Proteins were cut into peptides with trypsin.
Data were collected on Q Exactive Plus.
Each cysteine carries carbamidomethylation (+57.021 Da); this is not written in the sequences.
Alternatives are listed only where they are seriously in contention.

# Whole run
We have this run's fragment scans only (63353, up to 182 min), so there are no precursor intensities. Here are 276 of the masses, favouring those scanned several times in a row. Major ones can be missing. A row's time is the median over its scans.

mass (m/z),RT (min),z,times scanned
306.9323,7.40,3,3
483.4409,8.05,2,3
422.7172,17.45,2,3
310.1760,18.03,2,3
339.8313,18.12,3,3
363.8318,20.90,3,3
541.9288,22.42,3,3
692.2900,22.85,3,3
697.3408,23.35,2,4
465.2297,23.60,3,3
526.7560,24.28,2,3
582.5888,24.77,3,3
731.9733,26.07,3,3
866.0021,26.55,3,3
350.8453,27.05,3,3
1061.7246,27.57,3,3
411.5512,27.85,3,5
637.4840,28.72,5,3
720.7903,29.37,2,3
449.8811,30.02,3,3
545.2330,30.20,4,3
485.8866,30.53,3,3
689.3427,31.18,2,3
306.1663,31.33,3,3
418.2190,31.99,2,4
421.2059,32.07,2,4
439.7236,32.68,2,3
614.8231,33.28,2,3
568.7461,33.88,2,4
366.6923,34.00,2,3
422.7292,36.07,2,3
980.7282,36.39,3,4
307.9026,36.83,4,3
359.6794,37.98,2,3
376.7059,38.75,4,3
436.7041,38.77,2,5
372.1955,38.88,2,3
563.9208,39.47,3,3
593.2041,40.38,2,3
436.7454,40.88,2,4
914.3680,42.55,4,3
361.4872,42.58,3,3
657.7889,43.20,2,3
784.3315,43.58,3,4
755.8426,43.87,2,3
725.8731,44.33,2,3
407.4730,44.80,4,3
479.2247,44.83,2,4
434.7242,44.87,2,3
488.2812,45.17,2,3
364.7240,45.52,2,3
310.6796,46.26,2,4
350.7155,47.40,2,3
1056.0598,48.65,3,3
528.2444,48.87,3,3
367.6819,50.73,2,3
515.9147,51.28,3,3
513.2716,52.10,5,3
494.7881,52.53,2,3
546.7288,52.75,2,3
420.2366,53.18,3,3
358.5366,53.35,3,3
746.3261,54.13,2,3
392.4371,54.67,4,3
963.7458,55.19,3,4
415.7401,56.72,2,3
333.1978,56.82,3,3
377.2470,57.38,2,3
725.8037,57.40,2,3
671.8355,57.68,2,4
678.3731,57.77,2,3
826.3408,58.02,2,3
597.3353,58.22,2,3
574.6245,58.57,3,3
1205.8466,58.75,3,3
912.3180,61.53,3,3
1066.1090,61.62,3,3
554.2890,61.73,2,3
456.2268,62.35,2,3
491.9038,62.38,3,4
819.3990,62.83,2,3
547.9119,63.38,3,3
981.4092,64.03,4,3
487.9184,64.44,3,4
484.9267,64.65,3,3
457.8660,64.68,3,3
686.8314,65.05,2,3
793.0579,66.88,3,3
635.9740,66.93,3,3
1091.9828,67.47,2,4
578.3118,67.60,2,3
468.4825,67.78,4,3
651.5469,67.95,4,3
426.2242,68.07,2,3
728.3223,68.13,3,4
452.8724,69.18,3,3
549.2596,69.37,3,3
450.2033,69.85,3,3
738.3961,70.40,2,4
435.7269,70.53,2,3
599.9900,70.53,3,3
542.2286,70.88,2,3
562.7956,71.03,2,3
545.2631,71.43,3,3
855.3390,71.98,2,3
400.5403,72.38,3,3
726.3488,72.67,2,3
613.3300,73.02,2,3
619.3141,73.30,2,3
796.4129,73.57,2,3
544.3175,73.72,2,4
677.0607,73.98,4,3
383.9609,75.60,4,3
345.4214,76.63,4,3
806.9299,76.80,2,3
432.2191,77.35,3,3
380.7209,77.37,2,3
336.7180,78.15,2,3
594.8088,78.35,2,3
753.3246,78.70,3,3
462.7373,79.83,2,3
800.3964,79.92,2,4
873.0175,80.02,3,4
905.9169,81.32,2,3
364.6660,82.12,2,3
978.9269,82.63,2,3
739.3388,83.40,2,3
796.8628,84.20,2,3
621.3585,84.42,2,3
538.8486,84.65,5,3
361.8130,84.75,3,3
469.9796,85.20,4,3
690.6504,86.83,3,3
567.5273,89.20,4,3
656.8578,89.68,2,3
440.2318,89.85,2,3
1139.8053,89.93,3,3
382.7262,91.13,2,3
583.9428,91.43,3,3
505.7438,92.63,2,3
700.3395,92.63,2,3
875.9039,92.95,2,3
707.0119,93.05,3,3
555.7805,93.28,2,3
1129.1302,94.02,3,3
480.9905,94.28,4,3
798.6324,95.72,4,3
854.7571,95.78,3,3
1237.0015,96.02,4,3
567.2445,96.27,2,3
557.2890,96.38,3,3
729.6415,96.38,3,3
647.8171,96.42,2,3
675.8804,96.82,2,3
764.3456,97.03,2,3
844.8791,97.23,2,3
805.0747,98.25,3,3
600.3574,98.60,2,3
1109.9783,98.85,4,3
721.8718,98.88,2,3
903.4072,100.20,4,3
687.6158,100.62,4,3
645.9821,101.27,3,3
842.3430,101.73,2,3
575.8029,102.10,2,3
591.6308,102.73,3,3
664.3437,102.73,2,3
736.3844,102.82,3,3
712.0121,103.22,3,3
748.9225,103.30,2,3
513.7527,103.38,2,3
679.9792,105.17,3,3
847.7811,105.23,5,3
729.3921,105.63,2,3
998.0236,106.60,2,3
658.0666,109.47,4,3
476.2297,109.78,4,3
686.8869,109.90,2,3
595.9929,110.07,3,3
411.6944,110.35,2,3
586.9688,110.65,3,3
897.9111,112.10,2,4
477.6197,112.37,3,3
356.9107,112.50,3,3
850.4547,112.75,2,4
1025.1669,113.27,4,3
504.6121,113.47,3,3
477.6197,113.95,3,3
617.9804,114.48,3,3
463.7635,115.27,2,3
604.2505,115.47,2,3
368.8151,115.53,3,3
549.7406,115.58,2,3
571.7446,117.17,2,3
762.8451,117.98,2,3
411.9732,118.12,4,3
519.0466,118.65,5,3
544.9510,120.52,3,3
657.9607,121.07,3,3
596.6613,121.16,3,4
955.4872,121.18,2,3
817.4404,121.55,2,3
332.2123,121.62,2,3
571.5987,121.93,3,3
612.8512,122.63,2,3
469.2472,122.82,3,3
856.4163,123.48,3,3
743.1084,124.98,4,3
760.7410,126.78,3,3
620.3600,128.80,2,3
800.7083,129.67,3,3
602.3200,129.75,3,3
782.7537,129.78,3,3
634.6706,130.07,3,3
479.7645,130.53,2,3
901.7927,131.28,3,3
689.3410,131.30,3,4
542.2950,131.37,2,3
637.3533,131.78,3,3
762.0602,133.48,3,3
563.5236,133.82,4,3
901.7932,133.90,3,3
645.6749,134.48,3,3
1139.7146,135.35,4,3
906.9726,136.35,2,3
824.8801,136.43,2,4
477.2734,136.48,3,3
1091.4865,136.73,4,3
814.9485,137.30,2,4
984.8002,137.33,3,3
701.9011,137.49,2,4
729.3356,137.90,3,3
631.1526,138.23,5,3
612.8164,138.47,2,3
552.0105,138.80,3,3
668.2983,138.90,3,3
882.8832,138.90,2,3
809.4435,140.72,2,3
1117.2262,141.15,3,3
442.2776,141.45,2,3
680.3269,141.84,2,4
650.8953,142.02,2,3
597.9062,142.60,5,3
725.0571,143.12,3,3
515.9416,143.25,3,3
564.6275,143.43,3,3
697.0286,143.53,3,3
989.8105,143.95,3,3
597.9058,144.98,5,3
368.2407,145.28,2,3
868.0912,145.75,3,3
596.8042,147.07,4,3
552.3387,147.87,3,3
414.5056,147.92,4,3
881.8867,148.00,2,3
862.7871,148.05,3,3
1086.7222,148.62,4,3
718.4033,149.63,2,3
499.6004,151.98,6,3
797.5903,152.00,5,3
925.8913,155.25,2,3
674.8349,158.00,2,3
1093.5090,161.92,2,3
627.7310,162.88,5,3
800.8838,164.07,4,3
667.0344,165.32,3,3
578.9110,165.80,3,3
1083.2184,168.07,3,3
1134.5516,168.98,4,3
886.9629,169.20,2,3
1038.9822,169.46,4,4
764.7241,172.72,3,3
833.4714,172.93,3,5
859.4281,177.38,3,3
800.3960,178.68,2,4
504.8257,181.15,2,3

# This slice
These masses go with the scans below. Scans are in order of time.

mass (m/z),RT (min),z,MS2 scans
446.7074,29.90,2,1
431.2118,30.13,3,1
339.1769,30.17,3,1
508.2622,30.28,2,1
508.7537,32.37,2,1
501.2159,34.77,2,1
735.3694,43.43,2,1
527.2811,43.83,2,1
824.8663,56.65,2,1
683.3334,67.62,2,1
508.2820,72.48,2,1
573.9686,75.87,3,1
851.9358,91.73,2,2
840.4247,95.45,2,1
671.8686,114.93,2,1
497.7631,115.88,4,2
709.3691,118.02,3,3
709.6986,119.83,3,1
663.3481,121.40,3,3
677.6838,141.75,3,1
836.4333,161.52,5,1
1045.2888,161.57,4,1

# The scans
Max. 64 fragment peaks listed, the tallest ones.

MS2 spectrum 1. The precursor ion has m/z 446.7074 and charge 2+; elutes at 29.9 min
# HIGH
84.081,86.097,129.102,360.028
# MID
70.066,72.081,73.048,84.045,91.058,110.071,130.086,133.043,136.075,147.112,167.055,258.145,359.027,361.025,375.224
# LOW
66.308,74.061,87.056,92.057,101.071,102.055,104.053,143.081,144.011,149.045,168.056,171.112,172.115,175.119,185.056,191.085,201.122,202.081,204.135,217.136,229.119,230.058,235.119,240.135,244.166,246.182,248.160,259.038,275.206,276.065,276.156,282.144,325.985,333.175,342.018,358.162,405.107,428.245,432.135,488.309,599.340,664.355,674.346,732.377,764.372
Fragment ions:
  84.081 immonium K-NH3
  86.097 immonium L/I
  129.102 y_1-H2O
  147.112 y_1
  72.081 immonium V
  130.086 y_1-NH3
  133.043 a_1
  258.145 y_2-H2O
  84.045 immonium E-H2O
  375.224 y_3
  102.055 immonium E
  276.156 y_2
  405.107 b_3
  276.065 b_2
  732.377 y_6
  488.309 y_4
  599.340 y_5-H2O
  358.162 internal-DEI
Candidate sequences:
1. CDEIVEK | 99%

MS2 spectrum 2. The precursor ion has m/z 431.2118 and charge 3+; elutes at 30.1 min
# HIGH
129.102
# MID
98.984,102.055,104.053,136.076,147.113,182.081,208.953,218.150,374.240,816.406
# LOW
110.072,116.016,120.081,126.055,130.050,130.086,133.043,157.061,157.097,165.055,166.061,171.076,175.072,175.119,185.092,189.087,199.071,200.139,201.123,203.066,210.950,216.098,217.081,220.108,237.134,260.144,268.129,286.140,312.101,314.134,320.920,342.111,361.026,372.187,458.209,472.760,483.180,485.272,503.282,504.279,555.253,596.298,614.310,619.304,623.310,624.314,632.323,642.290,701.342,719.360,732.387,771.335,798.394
Fragment ions:
  129.102 y_1-H2O
  102.055 a_1
  218.150 y_2
  374.240 y_4
  147.113 y_1
  816.406 y_8
  104.053 immonium M
  503.282 y_5
  130.086 y_1-NH3
  719.360 y_7
  485.272 y_5-H2O
  642.290 b_6-H2O
  771.335 b_7-H2O
  268.129 internal-EGV-H2O
  798.394 y_8-H2O
  217.081 b_2
  614.310 y_6-H2O
  314.134 internal-PSE
  199.071 b_2-H2O
  632.323 y_6
  200.139 y_2-H2O
  701.342 y_7-H2O
  286.140 internal-EGV
  189.087 a_2
  201.123 y_2-NH3
  555.253 b_5-H2O
  472.760 y_9(2+)
  458.209 b_4-H2O
Candidate sequences:
1. ESMKPSEEGVAK | 99%

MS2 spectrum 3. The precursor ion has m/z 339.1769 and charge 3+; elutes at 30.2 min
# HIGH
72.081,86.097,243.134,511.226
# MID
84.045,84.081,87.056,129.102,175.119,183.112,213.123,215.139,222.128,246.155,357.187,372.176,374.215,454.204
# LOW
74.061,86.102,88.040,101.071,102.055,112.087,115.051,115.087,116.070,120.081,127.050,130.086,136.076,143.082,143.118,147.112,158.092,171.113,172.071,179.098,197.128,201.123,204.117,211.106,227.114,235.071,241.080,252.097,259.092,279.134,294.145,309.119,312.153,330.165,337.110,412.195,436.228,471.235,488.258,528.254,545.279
Fragment ions:
  86.097 immonium L/I
  72.081 immonium V
  243.134 b_2
  175.119 y_1
  246.155 y_2
  84.045 immonium E-H2O
  215.139 a_2
  372.176 b_3
  87.056 immonium N
  374.215 y_3
  357.187 y_3-NH3
  102.055 immonium E
  528.254 y_5-NH3
  158.092 y_1-NH3
  545.279 y_5
  471.235 y_4-NH3
  101.071 immonium Q
  488.258 y_4
  259.092 internal-EE
  172.071 internal-GN
  241.080 internal-EE-H2O
  112.087 immonium R-NH3
  179.098 y_3-NH3(2+)
Candidate sequences:
1. LEEVGNQAR | 99%

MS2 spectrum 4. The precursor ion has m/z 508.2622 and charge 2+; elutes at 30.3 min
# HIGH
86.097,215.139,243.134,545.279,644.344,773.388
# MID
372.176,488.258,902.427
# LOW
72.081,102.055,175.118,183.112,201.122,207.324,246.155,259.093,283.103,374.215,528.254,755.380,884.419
The same neutral mass as scan 3, at another charge and at about the same time. Shared peaks include scan 3's b_2, b_3, y_1, y_2, y_3, y_4 and y_5.
Fragment ions:
  86.097 immonium L/I
  773.388 y_7
  215.139 a_2
  545.279 y_5
  243.134 b_2
  644.344 y_6
  902.427 y_8
  372.176 b_3
  488.258 y_4
  175.118 y_1
  102.055 immonium E
  374.215 y_3
  72.081 immonium V
  884.419 y_8-H2O
  528.254 y_5-NH3
  259.093 internal-EE
  246.155 y_2
  755.380 y_7-H2O
Candidate sequences:
1. LEEVGNQAR | 99%

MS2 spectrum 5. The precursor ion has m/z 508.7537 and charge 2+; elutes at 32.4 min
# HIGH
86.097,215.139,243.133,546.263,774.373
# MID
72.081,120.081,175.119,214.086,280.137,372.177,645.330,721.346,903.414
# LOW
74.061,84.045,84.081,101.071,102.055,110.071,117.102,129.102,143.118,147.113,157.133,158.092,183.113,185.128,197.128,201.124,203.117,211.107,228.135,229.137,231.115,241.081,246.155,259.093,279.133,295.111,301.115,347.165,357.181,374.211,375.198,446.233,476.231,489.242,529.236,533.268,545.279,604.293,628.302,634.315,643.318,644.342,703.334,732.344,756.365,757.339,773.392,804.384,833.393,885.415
Compared with scan 4, the neutral mass is about 0.98 Da heavier. Recurring here: scan 4's b_2, b_3, y_1, y_2 and y_3. Shifted by that mass: that scan's y_4 to 489.242, y_5 to 546.263, y_6 to 645.330, y_7 to 774.373, y_8 to 903.414.
Fragment ions:
  86.097 immonium L/I
  774.373 y_7
  215.139 a_2
  546.263 y_5
  243.133 b_2
  645.330 y_6
  903.414 y_8
  175.119 y_1
  372.177 b_3
  72.081 immonium V
  246.155 y_2
  374.211 y_3
  756.365 y_7-H2O
  102.055 immonium E
  489.242 y_4
  529.236 y_5-NH3
  259.093 internal-EE
  84.045 immonium E-H2O
  241.081 internal-EE-H2O
  301.115 internal-GN[Deamidated]Q
  158.092 y_1-NH3
  628.302 y_6-NH3
  101.071 immonium Q
Candidate sequences:
1. LEEVGN[Deamidated]QAR | 65%
2. LEEVGNQ[Deamidated]AR | 35%
Same sequence; the site is what is uncertain.

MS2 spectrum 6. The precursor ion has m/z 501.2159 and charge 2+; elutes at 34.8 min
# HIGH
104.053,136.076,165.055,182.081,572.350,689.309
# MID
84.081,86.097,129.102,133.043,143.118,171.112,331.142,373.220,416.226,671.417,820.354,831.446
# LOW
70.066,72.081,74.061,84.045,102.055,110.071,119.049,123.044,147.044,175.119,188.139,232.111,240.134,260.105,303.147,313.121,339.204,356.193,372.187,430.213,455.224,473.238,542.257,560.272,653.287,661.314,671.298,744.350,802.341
Fragment ions:
  182.081 y_1
  104.053 immonium M
  136.076 immonium Y
  689.309 b_7
  84.081 immonium K-NH3
  820.354 b_8
  313.121 y_2
  671.298 b_7-H2O
  102.055 immonium E
  661.314 a_7
  473.238 b_5
  84.045 immonium E-H2O
  455.224 b_5-H2O
  802.341 b_8-H2O
  372.187 b_4
  74.061 immonium T
  542.257 b_6-H2O
  560.272 b_6
Candidate sequences:
1. KGGETSEMY | 99%

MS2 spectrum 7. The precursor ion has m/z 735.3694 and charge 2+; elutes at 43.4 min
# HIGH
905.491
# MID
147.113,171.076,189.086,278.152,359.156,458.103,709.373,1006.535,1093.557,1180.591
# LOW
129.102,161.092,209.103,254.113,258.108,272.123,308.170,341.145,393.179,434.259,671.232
Fragment ions:
  905.491 y_9
  189.086 b_2
  359.156 b_4-H2O
  1006.535 y_10
  1093.557 y_11
  1180.591 y_12
  171.076 b_2-H2O
  709.373 y_7
  147.113 y_1
  161.092 a_2
  272.123 b_3-H2O
  129.102 y_1-H2O
  434.259 y_4
Candidate sequences:
1. TSTSSTPVSSTSLSK | 99%

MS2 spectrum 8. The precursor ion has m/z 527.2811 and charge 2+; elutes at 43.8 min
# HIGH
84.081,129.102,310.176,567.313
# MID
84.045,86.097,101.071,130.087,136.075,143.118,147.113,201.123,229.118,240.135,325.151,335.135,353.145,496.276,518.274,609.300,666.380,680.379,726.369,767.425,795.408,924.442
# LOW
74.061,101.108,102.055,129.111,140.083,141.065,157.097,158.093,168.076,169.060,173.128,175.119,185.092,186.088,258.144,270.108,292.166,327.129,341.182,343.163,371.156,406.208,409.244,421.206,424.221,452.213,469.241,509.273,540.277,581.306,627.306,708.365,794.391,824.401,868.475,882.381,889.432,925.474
Fragment ions:
  84.081 immonium K-NH3
  567.313 y_5
  129.102 y_1-H2O
  310.176 y_2
  147.113 y_1
  666.380 y_6
  136.075 immonium Y
  130.087 y_1-NH3
  518.274 p-H2O(2+)
  84.045 immonium Q-NH3
  240.135 internal-VAS-H2O
  496.276 y_4
  201.123 internal-TV
  767.425 y_7
  101.071 a_1
  868.475 y_8
  627.306 b_7-H2O
  74.061 immonium T
  409.244 y_3
  168.076 b_2-H2O
  258.144 internal-VAS
  101.108 immonium K
  292.166 y_2-H2O
  371.156 b_4-NH3
  186.088 b_2
  540.277 b_6-H2O
  158.093 a_2
  173.128 internal-TV-CO
  270.108 b_3-NH3
  469.241 b_5-H2O
  889.432 b_9-H2O
  169.060 b_2-NH3
  421.206 internal-ASVY
Candidate sequences:
1. QGTTVASVYK | 99%

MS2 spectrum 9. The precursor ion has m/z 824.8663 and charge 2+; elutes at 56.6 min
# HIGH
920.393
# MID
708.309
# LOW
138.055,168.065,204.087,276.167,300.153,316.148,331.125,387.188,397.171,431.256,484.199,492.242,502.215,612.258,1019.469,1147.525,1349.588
Fragment ions:
  920.393 y_8
  708.309 y_6
  1019.469 y_9
  492.242 y_4
  1349.588 y_12
  276.167 y_2
  331.125 internal-SDQ
  300.153 b_3
  1147.525 y_10
  387.188 b_4
  484.199 b_5-H2O
  502.215 b_5
  612.258 b_6-H2O
  316.148 internal-DLS
Candidate sequences:
1. ADLSDQVPDTDSETR | 99%

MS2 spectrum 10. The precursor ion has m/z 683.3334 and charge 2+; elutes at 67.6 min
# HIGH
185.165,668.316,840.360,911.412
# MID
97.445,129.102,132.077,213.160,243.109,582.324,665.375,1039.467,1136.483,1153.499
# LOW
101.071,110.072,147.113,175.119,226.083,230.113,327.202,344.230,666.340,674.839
Fragment ions:
  911.412 y_8
  840.360 y_7
  185.165 a_2
  668.316 y_5
  243.109 internal-NQ
  1153.499 y_10
  1039.467 y_9
  213.160 b_2
  1136.483 y_10-NH3
  327.202 b_3
  175.119 y_1
  101.071 immonium Q
Candidate sequences:
1. VINQAGDTMFNR | 99%

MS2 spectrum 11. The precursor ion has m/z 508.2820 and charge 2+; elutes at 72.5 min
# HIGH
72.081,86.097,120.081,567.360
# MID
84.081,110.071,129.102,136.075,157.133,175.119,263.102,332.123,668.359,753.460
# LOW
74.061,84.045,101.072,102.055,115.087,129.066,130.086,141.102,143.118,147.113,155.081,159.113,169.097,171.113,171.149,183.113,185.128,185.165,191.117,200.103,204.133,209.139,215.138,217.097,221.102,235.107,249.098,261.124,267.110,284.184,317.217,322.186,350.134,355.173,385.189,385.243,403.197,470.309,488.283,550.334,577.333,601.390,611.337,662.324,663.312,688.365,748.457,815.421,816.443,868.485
Fragment ions:
  567.360 y_5
  120.081 immonium F
  72.081 immonium V
  332.123 b_3-H2O
  263.102 b_2
  175.119 y_1
  753.460 y_7
  350.134 b_3
  284.184 y_5(2+)
  235.107 a_2
  550.334 y_5-NH3
  470.309 y_4
  868.485 y_8
Candidate sequences:
1. FDSVPPVVR | 99%

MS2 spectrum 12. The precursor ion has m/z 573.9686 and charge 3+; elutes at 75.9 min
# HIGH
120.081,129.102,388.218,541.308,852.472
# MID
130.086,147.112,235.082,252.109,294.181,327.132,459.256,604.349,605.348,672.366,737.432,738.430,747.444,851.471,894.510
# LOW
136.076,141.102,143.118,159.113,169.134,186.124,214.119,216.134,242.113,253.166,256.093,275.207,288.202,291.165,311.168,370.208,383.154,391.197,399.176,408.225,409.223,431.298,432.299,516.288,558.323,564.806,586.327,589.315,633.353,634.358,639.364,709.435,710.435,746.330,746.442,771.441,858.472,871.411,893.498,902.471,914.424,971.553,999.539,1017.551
Fragment ions:
  129.102 y_1-H2O
  388.218 y_4
  120.081 immonium F
  147.112 y_1
  672.366 y_7
  459.256 y_5
  130.086 y_1-NH3
  558.323 y_6
  242.113 internal-PGS
  746.330 b_6-NH3
  858.472 y_9
  771.441 y_8
  370.208 y_4-H2O
  291.165 y_3
  216.134 y_2-H2O
Candidate sequences:
1. QTEKFEVSVNVAPGSK | 99%

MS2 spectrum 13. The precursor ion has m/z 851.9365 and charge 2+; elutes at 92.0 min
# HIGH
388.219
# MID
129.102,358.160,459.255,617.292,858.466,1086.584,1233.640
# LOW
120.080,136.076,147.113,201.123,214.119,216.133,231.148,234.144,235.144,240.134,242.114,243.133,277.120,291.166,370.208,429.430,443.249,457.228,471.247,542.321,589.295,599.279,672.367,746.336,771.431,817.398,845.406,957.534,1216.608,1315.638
Against scan 12, the neutral mass is about 17.03 Da lighter. The peaks in common include that scan's y_1, y_3, y_4, y_5, y_7, y_8 and y_9.
Fragment ions:
  388.219 y_4
  129.102 y_1-H2O
  459.255 y_5
  858.466 y_9
  617.292 b_5
  1086.584 y_11
  1233.640 y_12
  599.279 b_5-H2O
  845.406 b_7
  957.534 y_10
  234.144 y_2
  672.367 y_7
  589.295 a_5
  746.336 b_6
  291.166 y_3
  370.208 y_4-H2O
  771.431 y_8
  216.133 y_2-H2O
  242.114 internal-PGS
  1315.638 b_12
  1216.608 y_12-NH3
  120.080 immonium F
  214.119 internal-VN
  147.113 y_1
  277.120 internal-FE
Candidate sequences:
1. [Gln->pyro-Glu]-QTEKFEVSVNVAPGSK | 99%

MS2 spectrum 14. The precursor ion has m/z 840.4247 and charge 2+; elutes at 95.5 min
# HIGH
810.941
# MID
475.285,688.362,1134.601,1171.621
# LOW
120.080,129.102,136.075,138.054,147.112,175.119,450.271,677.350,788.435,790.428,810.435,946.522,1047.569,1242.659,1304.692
Fragment ions:
  1134.601 y_11
  475.285 y_4
  790.428 y_7
  946.522 y_9
  677.350 y_6
  129.102 y_1-H2O
  1304.692 y_13
  1047.569 y_10
  147.112 y_1
Candidate sequences:
1. MPM[Oxidation]GLSTGVISDSQIK | 60%
2. M[Oxidation]PMGLSTGVISDSQIK | 40%
Same sequence; the site is what is uncertain.

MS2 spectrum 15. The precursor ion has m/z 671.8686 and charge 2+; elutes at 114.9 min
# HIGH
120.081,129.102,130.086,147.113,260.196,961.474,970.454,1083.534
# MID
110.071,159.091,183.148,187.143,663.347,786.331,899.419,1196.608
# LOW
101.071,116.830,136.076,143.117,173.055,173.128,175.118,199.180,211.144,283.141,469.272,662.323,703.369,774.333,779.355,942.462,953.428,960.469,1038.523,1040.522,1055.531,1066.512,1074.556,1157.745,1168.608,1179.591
Fragment ions:
  970.454 b_8
  1083.534 b_9
  147.113 y_1
  130.086 y_1-NH3
  129.102 y_1-H2O
  260.196 y_2
  1196.608 b_10
  899.419 b_7
  663.347 p-NH3(2+)
  786.331 b_6
  1066.512 b_9-NH3
  953.428 b_8-NH3
  942.462 a_8
  173.055 b_1
  1179.591 b_10-NH3
Candidate sequences:
1. [Carbamyl]-ENLDRDIALLK | 85%

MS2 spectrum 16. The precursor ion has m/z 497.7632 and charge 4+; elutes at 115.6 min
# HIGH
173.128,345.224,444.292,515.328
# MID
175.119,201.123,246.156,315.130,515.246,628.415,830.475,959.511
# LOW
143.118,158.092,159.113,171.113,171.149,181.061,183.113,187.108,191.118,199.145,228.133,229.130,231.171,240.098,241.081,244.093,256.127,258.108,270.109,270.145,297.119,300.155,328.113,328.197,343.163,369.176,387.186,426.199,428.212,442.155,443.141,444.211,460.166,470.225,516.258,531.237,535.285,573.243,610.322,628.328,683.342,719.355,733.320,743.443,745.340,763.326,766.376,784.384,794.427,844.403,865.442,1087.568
Fragment ions:
  515.328 y_5
  444.292 y_4
  345.224 y_3
  173.128 a_2
  175.119 y_1
  246.156 y_2
  201.123 b_2
  830.475 y_8
  515.246 b_5
  628.415 y_6
  315.130 internal-QDA
  959.511 y_9
  143.118 internal-AV-CO
  228.133 internal-VQ
  258.108 internal-QE
  244.093 internal-QD
  743.443 y_7
  229.130 y_2-NH3
  444.211 b_4
  158.092 y_1-NH3
  171.113 internal-AV
  240.098 internal-QE-H2O
  535.285 y_10-H2O(2+)
  460.166 internal-QESD
  610.322 b_6-H2O
  628.328 b_6
  428.212 internal-QDAL
  171.149 internal-VV-CO
  784.384 b_8-H2O
  387.186 internal-DALS
  159.113 internal-SV-CO
  1087.568 y_10
  300.155 internal-DAL
  426.199 b_4-H2O
  343.163 internal-VQD
  199.145 internal-VV
  183.113 b_2-H2O
  187.108 internal-SV
  328.197 y_3-NH3
Candidate sequences:
1. TVQDALSSVQESDIAVVAR | 99%

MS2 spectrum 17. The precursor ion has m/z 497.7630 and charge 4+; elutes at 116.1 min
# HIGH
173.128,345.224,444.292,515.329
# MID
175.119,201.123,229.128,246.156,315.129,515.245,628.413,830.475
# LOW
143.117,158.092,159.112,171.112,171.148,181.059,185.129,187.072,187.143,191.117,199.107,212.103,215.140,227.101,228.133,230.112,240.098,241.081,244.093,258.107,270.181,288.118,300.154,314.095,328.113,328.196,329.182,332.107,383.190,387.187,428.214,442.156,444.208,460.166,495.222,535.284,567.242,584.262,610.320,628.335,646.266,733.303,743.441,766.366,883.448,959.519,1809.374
Same precursor as scan 16. The peaks in common include that scan's y_2, y_3, y_4, y_5, y_6, y_7, y_8 and y_9.
Fragment ions:
  515.329 y_5
  444.292 y_4
  345.224 y_3
  173.128 a_2
  175.119 y_1
  246.156 y_2
  201.123 b_2
  830.475 y_8
  515.245 b_5
  628.413 y_6
  229.128 y_2-NH3
  315.129 internal-QDA
  171.112 internal-AV
  258.107 internal-QE
  158.092 y_1-NH3
  244.093 internal-QD
  959.519 y_9
  143.117 internal-AV-CO
  743.441 y_7
  610.320 b_6-H2O
  444.208 b_4
  628.335 b_6
  328.196 y_3-NH3
  228.133 internal-VQ
  387.187 internal-DALS
  460.166 internal-QESD
  185.129 internal-AL
  329.182 b_3
  332.107 internal-ESD
  883.448 b_9-H2O
  428.214 internal-QDAL
  535.284 y_10-H2O(2+)
  270.181 internal-AVV
  300.154 internal-DAL
  230.112 internal-QE-CO
  240.098 internal-QE-H2O
  187.072 internal-DA
Candidate sequences:
1. TVQDALSSVQESDIAVVAR | 99%

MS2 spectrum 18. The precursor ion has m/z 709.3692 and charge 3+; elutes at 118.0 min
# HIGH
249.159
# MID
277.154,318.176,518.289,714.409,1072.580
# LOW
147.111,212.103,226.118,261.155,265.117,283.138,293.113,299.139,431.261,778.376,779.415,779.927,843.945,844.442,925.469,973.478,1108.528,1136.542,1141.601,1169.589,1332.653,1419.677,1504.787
Fragment ions:
  249.159 a_2
  277.154 b_2
  318.176 y_3
  518.289 y_5
  714.409 y_7
  1072.580 y_10
  925.469 y_16(2+)
  261.155 y_2
  431.261 y_4
  844.442 y_8-NH3
  265.117 internal-YE-CO
  779.415 y_14(2+)
  293.113 internal-YE
  843.945 y_15(2+)
  147.111 y_1
  212.103 internal-PN
Candidate sequences:
1. LYYEESLRPNFPVSIGNK | 99%

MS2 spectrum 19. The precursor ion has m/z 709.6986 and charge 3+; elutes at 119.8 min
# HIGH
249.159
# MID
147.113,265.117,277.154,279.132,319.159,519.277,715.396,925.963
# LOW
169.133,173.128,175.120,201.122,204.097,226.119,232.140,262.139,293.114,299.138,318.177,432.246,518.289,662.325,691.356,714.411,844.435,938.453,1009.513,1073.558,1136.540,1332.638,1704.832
Compared with scan 18, this peptide measures about 0.99 Da heavier. Shared peaks include that scan's b_2 and y_1. Moved by the same mass: that scan's y_2 to 262.139, y_3 to 319.159, y_4 to 432.246, y_5 to 519.277, y_7 to 715.396.
Fragment ions:
  249.159 a_2
  277.154 b_2
  319.159 y_3
  715.396 y_7
  925.963 y_16(2+)
  265.117 internal-YE-CO
  519.277 y_5
  147.113 y_1
  844.435 y_15(2+)
  173.128 internal-SL-CO
  1073.558 y_10
  293.114 internal-YE
  201.122 internal-SL
  262.139 y_2
  432.246 y_4
Candidate sequences:
1. LYYEESLRPNFPVSIGN[Deamidated]K | 98%

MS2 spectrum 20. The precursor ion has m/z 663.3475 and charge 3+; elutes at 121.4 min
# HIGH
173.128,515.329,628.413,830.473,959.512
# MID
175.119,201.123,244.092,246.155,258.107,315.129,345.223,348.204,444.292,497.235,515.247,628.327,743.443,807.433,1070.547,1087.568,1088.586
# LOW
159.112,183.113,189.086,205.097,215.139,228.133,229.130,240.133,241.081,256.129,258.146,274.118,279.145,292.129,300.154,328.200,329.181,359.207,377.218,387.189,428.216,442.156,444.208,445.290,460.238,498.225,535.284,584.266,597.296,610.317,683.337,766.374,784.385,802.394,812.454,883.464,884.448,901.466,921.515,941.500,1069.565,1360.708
Same neutral mass as scan 17, at another charge, but 5 min later. Shared peaks include that scan's y_2, y_3, y_4, y_5, y_6, y_7, y_8 and y_9.
Fragment ions:
  515.329 y_5
  830.473 y_8
  959.512 y_9
  628.413 y_6
  173.128 a_2
  444.292 y_4
  1087.568 y_10
  743.443 y_7
  345.223 y_3
  175.119 y_1
  201.123 b_2
  515.247 b_5
  1070.547 y_10-NH3
  497.235 b_5-H2O
  628.327 b_6
  258.107 internal-QE
  246.155 y_2
  315.129 internal-QDA
  244.092 internal-QD
  387.189 internal-DALS
  228.133 internal-VQ
  300.154 internal-DAL
  1069.565 y_10-H2O
  428.216 internal-QDAL
  183.113 b_2-H2O
  784.385 b_8-H2O
  610.317 b_6-H2O
  535.284 y_10-H2O(2+)
  329.181 b_3
  444.208 b_4
  1360.708 y_13
  901.466 b_9
  328.200 y_3-NH3
  941.500 y_9-H2O
  229.130 y_2-NH3
  802.394 b_8
  812.454 y_8-H2O
Candidate sequences:
1. TVQDALSSVQESDIAVVAR | 99%

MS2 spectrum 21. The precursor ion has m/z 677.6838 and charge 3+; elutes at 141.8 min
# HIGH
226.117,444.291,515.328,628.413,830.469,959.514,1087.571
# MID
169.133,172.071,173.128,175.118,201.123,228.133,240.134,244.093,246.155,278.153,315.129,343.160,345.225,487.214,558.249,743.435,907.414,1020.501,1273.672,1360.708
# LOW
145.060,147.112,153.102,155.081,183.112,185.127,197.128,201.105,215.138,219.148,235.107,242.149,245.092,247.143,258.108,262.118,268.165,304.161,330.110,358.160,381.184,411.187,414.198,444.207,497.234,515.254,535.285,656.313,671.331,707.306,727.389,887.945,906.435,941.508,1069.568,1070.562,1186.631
Against scan 16, this peptide measures about 43.01 Da heavier. Shared peaks include that scan's y_3, y_4, y_5, y_6, y_7, y_8, y_9 and y_10. Shifted by that mass: that scan's b_4 to 487.214, b_5 to 558.249, b_6 to 671.331.
Fragment ions:
  515.328 y_5
  959.514 y_9
  830.469 y_8
  628.413 y_6
  1087.571 y_10
  226.117 b_2-H2O
  444.291 y_4
  558.249 b_5
  345.225 y_3
  487.214 b_4
  175.118 y_1
  743.435 y_7
  228.133 internal-VQ
  1360.708 y_13
  173.128 internal-LS-CO
  201.123 internal-LS
  244.093 internal-QD
  315.129 internal-QDA
  246.155 y_2
  1273.672 y_12
  343.160 internal-VQD
  941.508 y_9-H2O
  1070.562 y_10-H2O 13C
  414.198 internal-VQDA
  1069.568 y_10-H2O
  145.060 b_1
  671.331 b_6
  185.127 internal-AL
  1186.631 y_11
  258.108 internal-QE
  444.207 internal-SVQE
  535.285 y_10-H2O(2+)
  183.112 internal-LS-H2O
Candidate sequences:
1. [Carbamyl]-TVQDALSSVQESDIAVVAR | 70%

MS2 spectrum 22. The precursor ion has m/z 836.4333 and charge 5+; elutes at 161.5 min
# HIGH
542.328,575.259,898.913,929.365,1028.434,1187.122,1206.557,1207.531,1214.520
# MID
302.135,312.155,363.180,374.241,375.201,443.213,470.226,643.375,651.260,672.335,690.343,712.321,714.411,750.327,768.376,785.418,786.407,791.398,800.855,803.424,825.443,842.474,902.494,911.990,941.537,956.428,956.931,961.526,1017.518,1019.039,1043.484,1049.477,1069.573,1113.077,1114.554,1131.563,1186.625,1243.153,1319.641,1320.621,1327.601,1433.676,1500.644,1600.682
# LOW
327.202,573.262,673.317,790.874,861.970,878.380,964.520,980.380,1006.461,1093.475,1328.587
Fragment ions:
  542.328 y_5
  1206.557 b_10
  1113.077 y_20(2+)
  842.474 y_8
  1043.484 b_9
  941.537 y_9
  911.990 y_16(2+)
  1319.641 b_11
  643.375 y_6
  375.201 internal-LNF
  1243.153 y_22(2+)
  1433.676 b_12
  714.411 y_7
  374.241 y_3
  1019.039 y_18(2+)
  825.443 y_8-NH3
  961.526 y_17(2+)
  443.213 internal-LDDV
  1069.573 y_19(2+)
  790.874 b_13(2+)
Candidate sequences:
1. ILDDVKEDDYLNFILFSTDVTTWKDHLVQATPANLK | 99%
Looks chimeric with: VLNFDTLVDNISVDPVTGDLWVGCHPNGMR, 4+, precursor 835.91. Ions: b_3 327.202, y_3 363.180, b_6 690.343, b_7 803.424, b_8 902.494, b_9 1017.518, b_10 1131.563

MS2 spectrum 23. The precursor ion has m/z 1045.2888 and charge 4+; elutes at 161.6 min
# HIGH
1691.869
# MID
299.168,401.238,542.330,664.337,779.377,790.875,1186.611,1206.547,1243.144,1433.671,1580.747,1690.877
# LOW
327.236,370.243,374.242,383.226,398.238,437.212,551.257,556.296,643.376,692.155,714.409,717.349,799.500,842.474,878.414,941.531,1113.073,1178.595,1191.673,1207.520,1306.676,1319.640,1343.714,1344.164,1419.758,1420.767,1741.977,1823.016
The same neutral mass as scan 22, at another charge and at about the same time. Recurring here: scan 22's y_3, y_5, y_6, y_7, y_8, y_9, y_20(2+) and y_22(2+).
Fragment ions:
  299.168 internal-VQA
  542.330 y_5
  1243.144 y_22(2+)
  1186.611 y_21(2+)
  1206.547 b_10
  1433.671 b_12
  790.875 b_13(2+)
  1580.747 b_13
  842.474 y_8
  1319.640 b_11
  941.531 y_9
  556.296 b_5
  1113.073 y_20(2+)
  1191.673 y_11
  717.349 b_12(2+)
  643.376 y_6
  714.409 y_7
  1178.595 b_20(2+)
  1823.016 y_16
  374.242 y_3
Candidate sequences:
1. ILDDVKEDDYLNFILFSTDVTTWKDHLVQATPANLK | 90%

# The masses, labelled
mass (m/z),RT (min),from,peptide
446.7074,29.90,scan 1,CDEIVEK
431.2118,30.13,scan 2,ESMKPSEEGVAK
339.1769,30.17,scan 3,LEEVGNQAR
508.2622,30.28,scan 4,LEEVGNQAR
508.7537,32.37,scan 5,LEEVGN[Deamidated]QAR (site uncertain)
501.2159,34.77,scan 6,KGGETSEMY
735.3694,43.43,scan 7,TSTSSTPVSSTSLSK
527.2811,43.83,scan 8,QGTTVASVYK
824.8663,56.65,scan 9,ADLSDQVPDTDSETR
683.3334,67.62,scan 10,VINQAGDTMFNR
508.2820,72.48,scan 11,FDSVPPVVR
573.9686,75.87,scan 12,QTEKFEVSVNVAPGSK
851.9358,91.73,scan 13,[Gln->pyro-Glu]-QTEKFEVSVNVAPGSK
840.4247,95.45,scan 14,MPM[Oxidation]GLSTGVISDSQIK (site uncertain)
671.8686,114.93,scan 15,[Carbamyl]-ENLDRDIALLK
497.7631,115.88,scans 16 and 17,TVQDALSSVQESDIAVVAR
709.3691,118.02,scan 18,LYYEESLRPNFPVSIGNK
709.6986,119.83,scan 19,LYYEESLRPNFPVSIGN[Deamidated]K
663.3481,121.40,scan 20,TVQDALSSVQESDIAVVAR
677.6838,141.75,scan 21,[Carbamyl]-TVQDALSSVQESDIAVVAR (uncertain)
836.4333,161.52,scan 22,ILDDVKEDDYLNFILFSTDVTTWKDHLVQATPANLK
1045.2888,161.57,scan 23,ILDDVKEDDYLNFILFSTDVTTWKDHLVQATPANLK